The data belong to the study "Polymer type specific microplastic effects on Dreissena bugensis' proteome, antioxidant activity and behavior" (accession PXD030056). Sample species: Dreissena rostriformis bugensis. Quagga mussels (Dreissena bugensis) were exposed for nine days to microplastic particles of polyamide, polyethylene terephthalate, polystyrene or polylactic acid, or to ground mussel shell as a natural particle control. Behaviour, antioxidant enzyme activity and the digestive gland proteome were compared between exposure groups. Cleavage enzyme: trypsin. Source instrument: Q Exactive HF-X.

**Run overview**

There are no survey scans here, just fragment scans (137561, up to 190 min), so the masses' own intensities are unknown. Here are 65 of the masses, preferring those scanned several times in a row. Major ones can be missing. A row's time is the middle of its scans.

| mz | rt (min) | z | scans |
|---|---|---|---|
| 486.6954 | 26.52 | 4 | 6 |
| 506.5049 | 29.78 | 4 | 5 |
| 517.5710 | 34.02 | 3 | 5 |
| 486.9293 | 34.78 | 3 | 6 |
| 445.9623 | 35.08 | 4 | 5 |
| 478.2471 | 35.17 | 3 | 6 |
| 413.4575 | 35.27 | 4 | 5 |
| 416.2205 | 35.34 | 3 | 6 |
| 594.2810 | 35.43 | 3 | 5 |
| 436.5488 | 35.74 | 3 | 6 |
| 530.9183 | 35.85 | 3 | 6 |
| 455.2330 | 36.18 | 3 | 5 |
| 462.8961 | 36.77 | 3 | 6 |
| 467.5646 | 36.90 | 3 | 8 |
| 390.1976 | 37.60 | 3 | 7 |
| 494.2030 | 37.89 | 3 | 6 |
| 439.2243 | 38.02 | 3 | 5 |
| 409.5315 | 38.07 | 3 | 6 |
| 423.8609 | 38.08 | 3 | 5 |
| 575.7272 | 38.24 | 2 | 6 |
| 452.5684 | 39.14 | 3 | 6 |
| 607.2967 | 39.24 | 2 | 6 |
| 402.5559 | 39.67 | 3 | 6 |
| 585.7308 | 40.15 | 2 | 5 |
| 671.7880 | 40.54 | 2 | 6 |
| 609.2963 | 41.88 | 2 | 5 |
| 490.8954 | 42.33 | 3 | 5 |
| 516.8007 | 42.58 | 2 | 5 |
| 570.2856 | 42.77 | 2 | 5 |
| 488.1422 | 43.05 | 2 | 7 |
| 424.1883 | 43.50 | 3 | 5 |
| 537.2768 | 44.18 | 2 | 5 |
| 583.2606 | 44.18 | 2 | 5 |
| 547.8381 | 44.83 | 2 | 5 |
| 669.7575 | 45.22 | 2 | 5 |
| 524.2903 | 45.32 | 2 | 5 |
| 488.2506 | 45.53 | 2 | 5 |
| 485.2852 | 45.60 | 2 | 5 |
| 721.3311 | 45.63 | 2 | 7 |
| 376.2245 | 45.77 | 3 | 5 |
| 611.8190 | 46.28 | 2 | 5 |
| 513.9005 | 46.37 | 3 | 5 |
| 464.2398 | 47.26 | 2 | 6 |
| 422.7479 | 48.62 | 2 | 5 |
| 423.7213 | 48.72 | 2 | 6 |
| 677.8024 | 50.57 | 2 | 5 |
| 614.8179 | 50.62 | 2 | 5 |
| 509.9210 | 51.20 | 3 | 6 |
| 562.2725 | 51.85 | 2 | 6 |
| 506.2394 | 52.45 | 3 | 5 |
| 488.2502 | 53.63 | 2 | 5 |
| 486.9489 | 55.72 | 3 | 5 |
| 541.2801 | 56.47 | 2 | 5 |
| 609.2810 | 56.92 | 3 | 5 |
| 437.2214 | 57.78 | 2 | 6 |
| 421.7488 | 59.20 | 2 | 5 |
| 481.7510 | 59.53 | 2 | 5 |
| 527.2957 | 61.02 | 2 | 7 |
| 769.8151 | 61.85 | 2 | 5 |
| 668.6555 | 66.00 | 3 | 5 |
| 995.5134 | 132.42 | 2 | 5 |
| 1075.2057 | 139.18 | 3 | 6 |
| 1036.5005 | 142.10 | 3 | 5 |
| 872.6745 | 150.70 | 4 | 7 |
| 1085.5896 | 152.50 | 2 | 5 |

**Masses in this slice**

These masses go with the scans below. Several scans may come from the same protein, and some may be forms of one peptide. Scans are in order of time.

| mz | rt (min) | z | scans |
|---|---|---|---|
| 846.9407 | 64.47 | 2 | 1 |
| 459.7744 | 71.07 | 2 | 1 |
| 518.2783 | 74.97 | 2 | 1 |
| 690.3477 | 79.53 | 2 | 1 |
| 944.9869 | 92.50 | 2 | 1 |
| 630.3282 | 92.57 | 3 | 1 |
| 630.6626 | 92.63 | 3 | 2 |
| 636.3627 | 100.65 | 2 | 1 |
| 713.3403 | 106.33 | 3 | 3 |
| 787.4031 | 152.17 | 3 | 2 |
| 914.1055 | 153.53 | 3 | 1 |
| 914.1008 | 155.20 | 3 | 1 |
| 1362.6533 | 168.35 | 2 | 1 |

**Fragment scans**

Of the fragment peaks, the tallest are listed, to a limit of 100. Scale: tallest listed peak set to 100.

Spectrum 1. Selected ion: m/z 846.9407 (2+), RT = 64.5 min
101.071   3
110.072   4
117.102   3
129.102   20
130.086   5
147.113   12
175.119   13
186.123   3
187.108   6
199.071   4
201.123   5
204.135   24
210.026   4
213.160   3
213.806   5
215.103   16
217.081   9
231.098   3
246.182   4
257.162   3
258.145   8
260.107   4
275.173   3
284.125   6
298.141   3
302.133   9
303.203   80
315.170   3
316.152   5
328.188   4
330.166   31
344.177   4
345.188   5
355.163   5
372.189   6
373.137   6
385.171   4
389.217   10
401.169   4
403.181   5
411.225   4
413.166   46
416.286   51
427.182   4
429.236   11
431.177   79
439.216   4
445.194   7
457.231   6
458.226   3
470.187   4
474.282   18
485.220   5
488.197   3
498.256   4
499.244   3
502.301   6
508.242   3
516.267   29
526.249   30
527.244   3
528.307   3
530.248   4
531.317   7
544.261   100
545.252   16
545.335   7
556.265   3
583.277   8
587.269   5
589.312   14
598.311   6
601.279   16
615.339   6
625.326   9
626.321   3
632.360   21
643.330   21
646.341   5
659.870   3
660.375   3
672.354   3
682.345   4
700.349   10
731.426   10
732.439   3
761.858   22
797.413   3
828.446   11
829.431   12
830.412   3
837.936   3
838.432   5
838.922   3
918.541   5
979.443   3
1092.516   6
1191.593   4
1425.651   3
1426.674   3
Match: VC[Carbamidomethyl]DGTNKGFIVINQK (0.90)
Protein: T-complex protein 1 subunit zeta (DPMN_011215, A0A9D4N4L4, Dreissena polymorpha)
Identified fragments:
imm. Q: 101.071
y1-H2O: 129.102
y1-NH3: 130.086
y1: 147.113
y2-H2O: 257.162
y2-NH3: 258.145
b2: 260.107
y2: 275.173
y3-NH3: 372.189
y3: 389.217
y4: 502.301
y12++: 659.870
y12++ 13C: 660.375
y14++: 797.413
prec-H2O++: 837.936
prec-NH3++: 838.432
y8: 918.541
b9: 979.443
b10: 1092.516
b11: 1191.593

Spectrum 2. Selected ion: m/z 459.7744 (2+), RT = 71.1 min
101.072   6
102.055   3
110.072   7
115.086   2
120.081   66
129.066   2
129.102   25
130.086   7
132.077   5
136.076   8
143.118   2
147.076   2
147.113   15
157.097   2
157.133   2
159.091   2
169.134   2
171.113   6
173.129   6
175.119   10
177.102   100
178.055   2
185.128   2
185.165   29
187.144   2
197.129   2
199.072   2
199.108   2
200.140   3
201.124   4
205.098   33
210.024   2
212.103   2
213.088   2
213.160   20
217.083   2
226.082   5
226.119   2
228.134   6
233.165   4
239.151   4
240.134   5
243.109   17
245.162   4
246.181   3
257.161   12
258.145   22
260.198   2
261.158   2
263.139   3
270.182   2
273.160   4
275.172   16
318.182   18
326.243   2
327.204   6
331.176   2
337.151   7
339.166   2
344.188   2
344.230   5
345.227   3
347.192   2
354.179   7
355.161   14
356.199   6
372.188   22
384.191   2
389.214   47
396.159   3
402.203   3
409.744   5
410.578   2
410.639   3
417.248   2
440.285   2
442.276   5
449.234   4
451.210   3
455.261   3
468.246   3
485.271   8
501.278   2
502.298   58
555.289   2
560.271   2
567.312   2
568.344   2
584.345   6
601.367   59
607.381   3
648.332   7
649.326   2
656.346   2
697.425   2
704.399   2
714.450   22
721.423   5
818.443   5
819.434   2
Relative to scan 1, the neutral mass is about 774.33 Da lighter. The peaks in common include that scan's y1, y2, y3 and y4. Shifted by that mass: that scan's b10 to 318.182 (b3 here).
Match: GFIVINQK (0.99)
Protein: T-complex protein 1 subunit zeta (DPMN_011215, A0A9D4N4L4, Dreissena polymorpha)
Identified fragments:
imm. Q: 101.072
imm. F: 120.081
y1-H2O: 129.102
y1-NH3: 130.086
y1: 147.113
a2: 177.102
int. IV-CO: 185.165
int. IN-CO: 200.140
b2: 205.098
int. IV: 213.160
int. IN: 228.134
int. FI-CO: 233.165
int. NQ: 243.109
y2-H2O: 257.161
y2-NH3: 258.145
int. FI: 261.158
y2: 275.172
b3: 318.182
int. IVI: 326.243
int. VIN: 327.204
y3-NH3: 372.188
y3: 389.214
b4: 417.248
int. IVIN: 440.285
int. VINQ: 455.261
y4-NH3: 485.271
y4: 502.298
y5-NH3: 584.345
y5: 601.367
y6-NH3: 697.425
y6: 714.450

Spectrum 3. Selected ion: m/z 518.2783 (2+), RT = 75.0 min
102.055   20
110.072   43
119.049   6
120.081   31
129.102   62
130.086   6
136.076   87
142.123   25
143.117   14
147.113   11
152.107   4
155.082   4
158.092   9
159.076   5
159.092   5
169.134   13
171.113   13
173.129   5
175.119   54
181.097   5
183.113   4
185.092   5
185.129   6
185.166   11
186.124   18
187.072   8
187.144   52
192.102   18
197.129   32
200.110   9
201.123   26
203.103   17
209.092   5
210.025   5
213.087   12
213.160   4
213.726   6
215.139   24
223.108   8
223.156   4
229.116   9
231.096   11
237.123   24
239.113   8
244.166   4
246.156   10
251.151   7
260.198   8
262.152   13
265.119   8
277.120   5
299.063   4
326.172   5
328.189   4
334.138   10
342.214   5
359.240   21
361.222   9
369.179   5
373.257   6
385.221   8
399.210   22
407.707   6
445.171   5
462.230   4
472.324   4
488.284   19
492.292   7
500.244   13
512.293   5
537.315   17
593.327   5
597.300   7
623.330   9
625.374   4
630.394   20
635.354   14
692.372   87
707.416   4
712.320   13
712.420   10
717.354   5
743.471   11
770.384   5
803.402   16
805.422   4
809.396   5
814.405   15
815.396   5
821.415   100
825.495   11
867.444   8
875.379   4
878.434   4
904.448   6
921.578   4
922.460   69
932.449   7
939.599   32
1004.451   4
Match: ITEGFELAR (0.99)
Protein: T-complex protein 1 subunit zeta (DPMN_011215, A0A9D4N4L4, Dreissena polymorpha)
Identified fragments:
imm. E: 102.055
imm. F: 120.081
y1-NH3: 158.092
y1: 175.119
a2: 187.144
b2-H2O: 197.129
b2: 215.139
y2: 246.156
b3-H2O: 326.172
int. EGF: 334.138
y3-NH3: 342.214
y3: 359.240
y4: 488.284
y5: 635.354
y6: 692.372
y7-H2O: 803.402
y7: 821.415
y8-H2O: 904.448
y8: 922.460

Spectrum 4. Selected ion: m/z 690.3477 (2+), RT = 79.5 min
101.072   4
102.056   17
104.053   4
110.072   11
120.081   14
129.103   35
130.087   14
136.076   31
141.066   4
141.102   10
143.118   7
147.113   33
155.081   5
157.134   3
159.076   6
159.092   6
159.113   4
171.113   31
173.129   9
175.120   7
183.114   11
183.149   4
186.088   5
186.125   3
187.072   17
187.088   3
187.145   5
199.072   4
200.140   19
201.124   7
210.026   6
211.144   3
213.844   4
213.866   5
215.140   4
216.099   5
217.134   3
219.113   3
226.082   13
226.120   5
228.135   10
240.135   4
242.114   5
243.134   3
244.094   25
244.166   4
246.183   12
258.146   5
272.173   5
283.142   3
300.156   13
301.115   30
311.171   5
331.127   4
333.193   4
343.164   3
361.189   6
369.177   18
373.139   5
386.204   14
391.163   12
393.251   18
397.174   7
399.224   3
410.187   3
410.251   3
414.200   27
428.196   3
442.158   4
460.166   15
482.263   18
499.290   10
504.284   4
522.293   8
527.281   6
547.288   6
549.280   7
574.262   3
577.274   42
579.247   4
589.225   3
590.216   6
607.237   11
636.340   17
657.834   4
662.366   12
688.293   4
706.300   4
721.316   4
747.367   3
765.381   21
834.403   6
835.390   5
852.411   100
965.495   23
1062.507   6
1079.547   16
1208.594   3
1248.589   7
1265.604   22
Match: IGENISENEFVK via the M+1 peak (0.99)
Protein: Wolframin (DPMN_058567, A0A9D4C1Z9, Dreissena polymorpha)
Identified fragments:
imm. E: 102.056
imm. F: 120.081
y1-H2O: 129.103
y1-NH3: 130.087
a2: 143.118
y1: 147.113
int. GE-CO: 159.076
b2: 171.113
int. IS-CO: 173.129
int. IS-H2O: 183.114
int. GE: 187.072
int. NI-CO: 200.140
int. IS: 201.124
int. EN-CO: 216.099
int. EN-H2O: 226.082
int. NI: 228.135
int. EN: 244.094
y2: 246.183
b3: 300.156
int. GEN: 301.115
int. SEN: 331.127
int. ENE: 373.139
a4: 386.204
int. NEF: 391.163
y3: 393.251
b4-NH3: 397.174
b4: 414.200
int. SENE: 460.166
a5: 499.290
y4-H2O: 504.284
y4: 522.293
b5: 527.281
y5: 636.340
y6-H2O: 747.367
y6: 765.381
y7-H2O: 834.403
y7-NH3: 835.390
y7: 852.411
y8: 965.495
y9-NH3: 1062.507
y9: 1079.547
y10: 1208.594
y11-NH3: 1248.589
y11: 1265.604

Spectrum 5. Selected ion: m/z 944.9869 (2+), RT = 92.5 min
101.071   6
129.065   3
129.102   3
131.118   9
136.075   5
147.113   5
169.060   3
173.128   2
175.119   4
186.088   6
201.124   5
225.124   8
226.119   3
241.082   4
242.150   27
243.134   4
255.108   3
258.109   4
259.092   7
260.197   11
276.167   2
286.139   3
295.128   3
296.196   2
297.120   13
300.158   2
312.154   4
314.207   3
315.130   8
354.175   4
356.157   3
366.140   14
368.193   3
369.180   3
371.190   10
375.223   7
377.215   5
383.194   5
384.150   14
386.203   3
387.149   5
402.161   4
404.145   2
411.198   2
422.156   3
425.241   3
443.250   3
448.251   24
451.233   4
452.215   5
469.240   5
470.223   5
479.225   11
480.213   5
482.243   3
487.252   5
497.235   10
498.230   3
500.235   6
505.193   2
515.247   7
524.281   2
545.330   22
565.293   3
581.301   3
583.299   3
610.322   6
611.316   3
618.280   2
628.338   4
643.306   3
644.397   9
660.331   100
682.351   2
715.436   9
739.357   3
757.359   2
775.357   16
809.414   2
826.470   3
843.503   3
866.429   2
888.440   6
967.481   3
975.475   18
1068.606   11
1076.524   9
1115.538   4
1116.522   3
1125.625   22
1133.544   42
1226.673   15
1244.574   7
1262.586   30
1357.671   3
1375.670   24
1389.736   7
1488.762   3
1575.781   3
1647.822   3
Match: LQEEYTGPQQAVGLDIK (0.99)
Protein: T-complex protein 1 subunit zeta (DPMN_011215, A0A9D4N4L4, Dreissena polymorpha)
Identified fragments:
imm. Q: 101.071
y1-H2O: 129.102
imm. Y: 136.075
y1: 147.113
b2-NH3: 225.124
b2: 242.150
y2: 260.197
int. GLD: 286.139
int. PQQ: 354.175
b3: 371.190
y3: 375.223
int. QEE: 387.149
int. EEY-H2O: 404.145
int. GPQQ: 411.198
int. EEY: 422.156
b4: 500.235
int. PQQAV: 524.281
y5: 545.330
int. PQQAVG: 581.301
y6: 644.397
y7: 715.436
y8-NH3: 826.470
y16++: 888.440
y10: 1068.606
y11: 1125.625
y12: 1226.673
y13: 1389.736
y15: 1647.822
Probably co-isolated: EGQSLLEGTSIDPDATTR [z=2] - y1 175.119, y2 276.167, b3 315.130, y3 377.215, b4 402.161, y4 448.251, b5 515.247, y6 660.331, y7 775.357, y9 975.475, y10 1076.524, y11 1133.544, y12 1262.586, y13 1375.670, y14 1488.762, y15 1575.781

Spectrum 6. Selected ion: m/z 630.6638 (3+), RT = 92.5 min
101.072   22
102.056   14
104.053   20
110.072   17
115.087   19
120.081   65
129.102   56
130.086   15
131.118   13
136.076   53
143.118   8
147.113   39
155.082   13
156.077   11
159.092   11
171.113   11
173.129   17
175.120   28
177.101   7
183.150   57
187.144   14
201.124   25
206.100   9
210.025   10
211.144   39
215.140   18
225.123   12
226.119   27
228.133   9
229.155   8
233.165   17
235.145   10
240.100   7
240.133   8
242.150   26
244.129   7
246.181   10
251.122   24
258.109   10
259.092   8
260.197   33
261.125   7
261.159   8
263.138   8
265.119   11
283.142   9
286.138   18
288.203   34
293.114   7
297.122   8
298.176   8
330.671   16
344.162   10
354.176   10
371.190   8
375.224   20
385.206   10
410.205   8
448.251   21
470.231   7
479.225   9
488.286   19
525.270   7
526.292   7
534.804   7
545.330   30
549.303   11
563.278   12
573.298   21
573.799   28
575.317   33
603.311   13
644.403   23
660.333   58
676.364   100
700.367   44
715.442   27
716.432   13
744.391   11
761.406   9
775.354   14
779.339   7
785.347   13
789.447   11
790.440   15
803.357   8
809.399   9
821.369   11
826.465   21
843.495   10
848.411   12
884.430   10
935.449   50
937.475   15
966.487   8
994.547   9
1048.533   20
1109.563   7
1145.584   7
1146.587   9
Match: LQEEYTGPQQAVGLDIK via the M+1 peak (0.99)
Protein: T-complex protein 1 subunit zeta (DPMN_011215, A0A9D4N4L4, Dreissena polymorpha)
Identified fragments:
imm. Q: 101.072
imm. E: 102.056
y1-H2O: 129.102
y1-NH3: 130.086
imm. Y: 136.076
y1: 147.113
b2-NH3: 225.123
b2: 242.150
y2: 260.197
b3: 371.190
y3: 375.224
y10-NH3++: 526.292
y10++: 534.804
y5: 545.330
y6: 644.403
y7: 715.442
b7-H2O: 803.357
b7: 821.369
y8-NH3: 826.465
y8: 843.495

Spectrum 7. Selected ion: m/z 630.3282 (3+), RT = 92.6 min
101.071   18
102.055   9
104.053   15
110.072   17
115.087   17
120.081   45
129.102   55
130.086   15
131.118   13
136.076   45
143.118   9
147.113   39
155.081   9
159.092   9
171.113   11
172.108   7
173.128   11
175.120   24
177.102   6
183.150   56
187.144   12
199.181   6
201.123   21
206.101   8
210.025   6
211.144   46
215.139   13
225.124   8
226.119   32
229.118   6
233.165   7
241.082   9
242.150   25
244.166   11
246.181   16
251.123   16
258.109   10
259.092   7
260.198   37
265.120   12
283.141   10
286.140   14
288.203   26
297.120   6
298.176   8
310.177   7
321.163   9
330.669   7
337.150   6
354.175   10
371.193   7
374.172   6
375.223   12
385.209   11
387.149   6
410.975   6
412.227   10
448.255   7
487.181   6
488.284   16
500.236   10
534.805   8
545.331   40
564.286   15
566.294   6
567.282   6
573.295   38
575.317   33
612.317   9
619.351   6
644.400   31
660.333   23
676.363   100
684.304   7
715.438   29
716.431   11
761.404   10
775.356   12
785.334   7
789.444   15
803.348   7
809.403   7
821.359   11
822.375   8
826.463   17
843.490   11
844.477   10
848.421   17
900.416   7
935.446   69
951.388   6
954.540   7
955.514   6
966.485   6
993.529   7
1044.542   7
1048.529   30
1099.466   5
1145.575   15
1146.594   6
Same neutral mass as scan 5, in a different charge state and at about the same time. Shared peaks include that scan's b3, b4, y1, y2, y3, y5, y6 and y7.
Match: LQEEYTGPQQAVGLDIK (0.99)
Protein: T-complex protein 1 subunit zeta (DPMN_011215, A0A9D4N4L4, Dreissena polymorpha)
Identified fragments:
imm. Q: 101.071
imm. E: 102.055
y1-H2O: 129.102
y1-NH3: 130.086
imm. Y: 136.076
y1: 147.113
b2-NH3: 225.124
b2: 242.150
y2: 260.198
int. GPQ: 283.141
int. GLD: 286.140
int. PQQ: 354.175
b3: 371.193
y3: 375.223
int. VGLD: 385.209
int. QEE: 387.149
b4: 500.236
y10++: 534.805
y5: 545.331
y6: 644.400
y7: 715.438
b7-H2O: 803.348
b7: 821.359
y8-NH3: 826.463
y8: 843.490
b8-H2O: 900.416
y9-NH3: 954.540

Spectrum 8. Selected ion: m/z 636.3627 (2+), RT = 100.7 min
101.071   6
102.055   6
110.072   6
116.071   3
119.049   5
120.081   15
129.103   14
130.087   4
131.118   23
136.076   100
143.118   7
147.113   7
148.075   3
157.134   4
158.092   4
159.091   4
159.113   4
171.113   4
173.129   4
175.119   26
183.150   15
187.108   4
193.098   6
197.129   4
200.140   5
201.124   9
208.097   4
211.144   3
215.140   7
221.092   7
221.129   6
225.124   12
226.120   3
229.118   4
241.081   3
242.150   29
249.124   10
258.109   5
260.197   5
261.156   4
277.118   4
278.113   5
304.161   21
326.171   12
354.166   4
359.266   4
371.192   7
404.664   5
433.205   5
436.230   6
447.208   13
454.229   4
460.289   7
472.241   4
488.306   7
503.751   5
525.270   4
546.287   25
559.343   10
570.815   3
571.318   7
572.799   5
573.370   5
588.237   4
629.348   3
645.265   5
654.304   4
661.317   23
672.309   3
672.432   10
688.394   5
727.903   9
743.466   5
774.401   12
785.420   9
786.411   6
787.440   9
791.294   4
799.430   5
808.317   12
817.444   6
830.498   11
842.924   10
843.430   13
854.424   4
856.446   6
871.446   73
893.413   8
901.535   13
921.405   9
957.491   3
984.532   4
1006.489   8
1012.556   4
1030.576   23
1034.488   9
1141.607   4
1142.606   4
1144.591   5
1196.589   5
Match: LQEASALAEVLK (0.99)
Protein: Wolframin (DPMN_058567, A0A9D4C1Z9, Dreissena polymorpha)
Identified fragments:
imm. Q: 101.071
imm. E: 102.055
y1-H2O: 129.103
y1-NH3: 130.087
y1: 147.113
b2-NH3: 225.124
b2: 242.150
y2: 260.197
b3-NH3: 354.166
y3: 359.266
b3: 371.192
y4: 488.306
y5: 559.343
y11-H2O++: 570.815
y6: 672.432
y7: 743.466
y8: 830.498
y9: 901.535
y10-H2O: 1012.556
y10: 1030.576
y11-NH3: 1141.607
y11-NH3 13C: 1142.606

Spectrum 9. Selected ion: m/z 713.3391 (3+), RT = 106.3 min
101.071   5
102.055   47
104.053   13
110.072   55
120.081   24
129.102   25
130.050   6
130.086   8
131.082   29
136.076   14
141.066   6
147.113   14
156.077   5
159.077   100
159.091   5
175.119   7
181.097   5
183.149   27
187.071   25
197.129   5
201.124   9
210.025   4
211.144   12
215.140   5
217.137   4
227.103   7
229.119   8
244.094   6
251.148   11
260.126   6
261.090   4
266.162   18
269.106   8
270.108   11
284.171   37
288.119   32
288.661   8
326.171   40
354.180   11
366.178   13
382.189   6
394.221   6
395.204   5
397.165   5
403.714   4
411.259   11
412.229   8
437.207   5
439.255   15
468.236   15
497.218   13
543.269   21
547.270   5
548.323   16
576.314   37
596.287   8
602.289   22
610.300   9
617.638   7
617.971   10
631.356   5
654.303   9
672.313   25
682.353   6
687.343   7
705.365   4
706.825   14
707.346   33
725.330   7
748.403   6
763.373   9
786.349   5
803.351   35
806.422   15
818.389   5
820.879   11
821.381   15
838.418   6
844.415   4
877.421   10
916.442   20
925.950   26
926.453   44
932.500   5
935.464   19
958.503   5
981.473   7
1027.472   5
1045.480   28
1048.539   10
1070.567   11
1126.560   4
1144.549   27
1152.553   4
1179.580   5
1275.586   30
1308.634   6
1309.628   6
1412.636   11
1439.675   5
Match: SGE[Methyl]PIDLHMVEIMEMQHK (0.40)
Protein: T-complex protein 1 subunit zeta (DPMN_011215, A0A9D4N4L4, Dreissena polymorpha), if the peptide is right
Identified fragments:
imm. Q: 101.071
imm. E: 102.055
imm. M: 104.053
imm. H: 110.072
y1-H2O: 129.102
y1-NH3: 130.086
y1: 147.113
a3: 260.126
y2-H2O: 266.162
b3-H2O: 270.108
y2: 284.171
b3: 288.119
int. PID: 326.171
int. DLH: 366.178
int. LHM: 382.189
y3-H2O: 394.221
y3-NH3: 395.204
int. MQH: 397.165
y3: 412.229
int. PIDL: 439.255
int. DLHM: 497.218
y4: 543.269
b10++: 547.270
int. PIDLH: 576.314
y15+++: 617.638
y15+++ 13C: 617.971
y5-H2O: 654.303
y5: 672.313
y11++: 706.825
y12++: 763.373
y6: 803.351
y13++: 820.879
y13++ 13C: 821.381
y14++: 877.421
y7: 916.442
y15++: 925.950
y15++ 13C: 926.453
y8-H2O: 1027.472
y8: 1045.480
y9: 1144.549
y10: 1275.586
y11: 1412.636

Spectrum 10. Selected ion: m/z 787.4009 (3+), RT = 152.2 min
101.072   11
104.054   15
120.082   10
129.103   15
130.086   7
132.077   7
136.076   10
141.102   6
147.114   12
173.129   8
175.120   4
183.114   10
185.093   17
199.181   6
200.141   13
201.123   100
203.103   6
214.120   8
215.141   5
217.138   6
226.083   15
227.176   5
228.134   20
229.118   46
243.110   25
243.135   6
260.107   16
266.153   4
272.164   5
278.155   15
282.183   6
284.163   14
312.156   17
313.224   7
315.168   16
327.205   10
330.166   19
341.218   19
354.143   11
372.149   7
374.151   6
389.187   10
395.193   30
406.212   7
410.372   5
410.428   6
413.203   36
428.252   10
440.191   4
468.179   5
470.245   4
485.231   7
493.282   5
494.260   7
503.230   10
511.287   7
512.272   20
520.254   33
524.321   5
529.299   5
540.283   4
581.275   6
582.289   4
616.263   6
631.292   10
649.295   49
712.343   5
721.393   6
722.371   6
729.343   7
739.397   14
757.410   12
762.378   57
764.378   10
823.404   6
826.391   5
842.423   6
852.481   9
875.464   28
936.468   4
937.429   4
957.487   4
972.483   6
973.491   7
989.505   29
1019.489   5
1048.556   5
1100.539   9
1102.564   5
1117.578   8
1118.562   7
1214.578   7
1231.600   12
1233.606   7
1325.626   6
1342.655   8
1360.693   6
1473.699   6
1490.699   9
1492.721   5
Match: no peptide assigned

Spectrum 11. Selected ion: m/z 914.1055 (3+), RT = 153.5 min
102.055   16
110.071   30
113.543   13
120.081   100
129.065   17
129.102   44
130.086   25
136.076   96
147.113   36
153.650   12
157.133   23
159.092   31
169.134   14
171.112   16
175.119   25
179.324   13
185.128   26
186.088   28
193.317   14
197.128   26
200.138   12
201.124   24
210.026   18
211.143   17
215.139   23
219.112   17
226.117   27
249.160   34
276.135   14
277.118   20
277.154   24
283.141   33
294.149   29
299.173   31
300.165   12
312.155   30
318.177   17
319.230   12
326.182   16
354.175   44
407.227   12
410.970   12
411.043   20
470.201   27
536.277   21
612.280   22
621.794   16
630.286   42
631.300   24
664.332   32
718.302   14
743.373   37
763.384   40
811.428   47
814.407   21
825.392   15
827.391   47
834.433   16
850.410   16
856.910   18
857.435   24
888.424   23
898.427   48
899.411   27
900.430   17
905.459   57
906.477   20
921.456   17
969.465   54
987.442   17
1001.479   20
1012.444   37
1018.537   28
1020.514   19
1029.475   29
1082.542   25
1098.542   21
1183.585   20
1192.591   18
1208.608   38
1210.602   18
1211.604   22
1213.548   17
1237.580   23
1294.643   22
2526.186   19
Match: NAIEDNC[Carbamidomethyl]VLPGAGAFEIAAYQELM[Oxidation]K (0.99)
Protein: T-complex protein 1 subunit zeta (DPMN_011215, A0A9D4N4L4, Dreissena polymorpha)
Identified fragments:
imm. E: 102.055
imm. F: 120.081
y1-H2O: 129.102
y1-NH3: 130.086
imm. Y: 136.076
y1: 147.113
b2: 186.088
int. PGA: 226.117
y2-H2O: 276.135
y2-NH3: 277.118
int. PGAG: 283.141
y2: 294.149
b3: 299.173
int. PGAGA: 354.175
y3: 407.227
y4: 536.277
y5: 664.332
y6: 827.391
y7-CH4SO: 834.433
y7: 898.427
y8: 969.465
b9-NH3: 1012.444
b9: 1029.475
y9: 1082.542
y10: 1211.604

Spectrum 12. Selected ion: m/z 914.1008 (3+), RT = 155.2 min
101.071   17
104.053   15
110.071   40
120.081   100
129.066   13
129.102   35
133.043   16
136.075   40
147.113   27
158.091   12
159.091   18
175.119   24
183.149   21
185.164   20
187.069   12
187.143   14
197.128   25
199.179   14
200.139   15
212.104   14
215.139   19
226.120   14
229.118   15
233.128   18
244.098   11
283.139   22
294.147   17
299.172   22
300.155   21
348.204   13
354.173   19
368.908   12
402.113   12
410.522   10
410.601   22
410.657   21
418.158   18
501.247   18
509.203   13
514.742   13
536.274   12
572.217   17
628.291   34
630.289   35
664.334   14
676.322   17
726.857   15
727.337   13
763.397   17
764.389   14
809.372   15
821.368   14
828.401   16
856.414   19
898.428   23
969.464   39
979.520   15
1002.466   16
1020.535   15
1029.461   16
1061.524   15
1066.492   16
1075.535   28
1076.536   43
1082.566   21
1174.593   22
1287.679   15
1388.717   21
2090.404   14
The same precursor as scan 11, but 2 min later. The peaks in common include scan 11's b9, y1, y2, y4, y5, y7, y8 and y9.
Match: NAIEDNC[Carbamidomethyl]VLPGAGAFEIAAYQELM[Oxidation]K (0.90)
Protein: T-complex protein 1 subunit zeta (DPMN_011215, A0A9D4N4L4, Dreissena polymorpha)
Identified fragments:
imm. Q: 101.071
imm. M: 104.053
imm. F: 120.081
y1-H2O: 129.102
imm. C(cam): 133.043
imm. Y: 136.075
y1: 147.113
a2: 158.091
int. PGA: 226.120
int. PGAG: 283.139
y2: 294.147
b3: 299.172
int. PGAGAF: 501.247
y4: 536.274
y5: 664.334
y6-CH4SO: 763.397
y6-H2O: 809.372
y16++: 856.414
y7: 898.428
y8: 969.464
b9: 1029.461
y9: 1082.566

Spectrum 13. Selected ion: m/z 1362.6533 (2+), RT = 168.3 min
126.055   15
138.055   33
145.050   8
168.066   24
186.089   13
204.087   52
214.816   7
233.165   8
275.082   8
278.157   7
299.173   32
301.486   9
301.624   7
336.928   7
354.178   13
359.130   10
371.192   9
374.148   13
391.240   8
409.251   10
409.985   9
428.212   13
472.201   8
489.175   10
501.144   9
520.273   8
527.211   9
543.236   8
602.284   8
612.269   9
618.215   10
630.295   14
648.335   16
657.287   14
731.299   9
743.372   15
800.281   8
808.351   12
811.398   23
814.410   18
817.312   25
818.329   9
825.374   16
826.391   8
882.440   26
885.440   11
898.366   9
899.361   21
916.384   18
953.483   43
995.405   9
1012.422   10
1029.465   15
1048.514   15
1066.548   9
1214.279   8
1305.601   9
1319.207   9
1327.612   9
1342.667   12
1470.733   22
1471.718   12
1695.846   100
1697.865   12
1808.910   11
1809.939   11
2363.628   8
Relative to scan 12, the neutral mass is about 15.99 Da lighter. The peaks in common include scan 12's b3 and b9. Moved by the same mass: that scan's y2 to 278.157, y4 to 520.273, y5 to 648.335, y7 to 882.440, y8 to 953.483.
Match: NAIEDNC[Carbamidomethyl]VLPGAGAFEIAAYQELMK (0.99)
Protein: T-complex protein 1 subunit zeta (DPMN_011215, A0A9D4N4L4, Dreissena polymorpha)
Identified fragments:
b2: 186.089
int. NC[Carbamidomethyl]: 275.082
y2: 278.157
b3: 299.173
int. PGAGA: 354.178
int. QEL: 371.192
int. NC[Carbamidomethyl]V: 374.148
y3: 391.240
b4: 428.212
int. IEDN: 472.201
int. DNC[Carbamidomethyl]V: 489.175
y4: 520.273
b5: 543.236
y5: 648.335
b6: 657.287
b7-NH3: 800.281
y6: 811.398
b7: 817.312
y7: 882.440
b8-H2O: 898.366
b8-NH3: 899.361
b8: 916.384
y8: 953.483
b9-NH3: 1012.422
b9: 1029.465
y9: 1066.548
y11: 1342.667
y13: 1470.733
y16: 1695.846
y17: 1808.910

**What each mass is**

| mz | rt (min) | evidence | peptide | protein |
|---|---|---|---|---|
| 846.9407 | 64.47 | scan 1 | VC[Carbamidomethyl]DGTNKGFIVINQK | T-complex protein 1 subunit zeta (A0A9D4N4L4) |
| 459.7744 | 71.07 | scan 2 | GFIVINQK | T-complex protein 1 subunit zeta (A0A9D4N4L4) |
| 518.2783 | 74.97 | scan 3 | ITEGFELAR | T-complex protein 1 subunit zeta (A0A9D4N4L4) |
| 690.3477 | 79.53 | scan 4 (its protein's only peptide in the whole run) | IGENISENEFVK via the M+1 peak | Wolframin (A0A9D4C1Z9) (rests on one peptide) |
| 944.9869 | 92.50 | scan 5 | LQEEYTGPQQAVGLDIK | T-complex protein 1 subunit zeta (A0A9D4N4L4) |
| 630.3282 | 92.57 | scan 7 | LQEEYTGPQQAVGLDIK | T-complex protein 1 subunit zeta (A0A9D4N4L4) |
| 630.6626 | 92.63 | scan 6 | LQEEYTGPQQAVGLDIK via the M+1 peak | T-complex protein 1 subunit zeta (A0A9D4N4L4) |
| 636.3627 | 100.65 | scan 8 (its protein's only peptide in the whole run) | LQEASALAEVLK | Wolframin (A0A9D4C1Z9) (rests on one peptide) |
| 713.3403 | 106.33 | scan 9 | SGE[Methyl]PIDLHMVEIMEMQHK (only a guess) | T-complex protein 1 subunit zeta (A0A9D4N4L4), if the peptide is right |
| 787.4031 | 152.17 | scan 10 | not assigned | - |
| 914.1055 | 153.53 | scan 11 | NAIEDNC[Carbamidomethyl]VLPGAGAFEIAAYQELM[Oxidation]K | T-complex protein 1 subunit zeta (A0A9D4N4L4) |
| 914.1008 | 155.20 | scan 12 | NAIEDNC[Carbamidomethyl]VLPGAGAFEIAAYQELM[Oxidation]K | T-complex protein 1 subunit zeta (A0A9D4N4L4) |
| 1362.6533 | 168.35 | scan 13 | NAIEDNC[Carbamidomethyl]VLPGAGAFEIAAYQELMK | T-complex protein 1 subunit zeta (A0A9D4N4L4) |

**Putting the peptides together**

- Scans 1, 2, 3, 5, 6, 7, 11, 12 and 13: 5 peptides of T-complex protein 1 subunit zeta (DPMN_011215, A0A9D4N4L4, Dreissena polymorpha). These scans cover residues 119-127, 281-295, 400-424 and 466-482 of its 533 residues. Scan 9 may belong here too.
- Scans 4 and 8: 2 peptides of Wolframin (DPMN_058567, A0A9D4C1Z9, Dreissena polymorpha). These scans cover residues 150-161 and 274-285 of its 782 residues.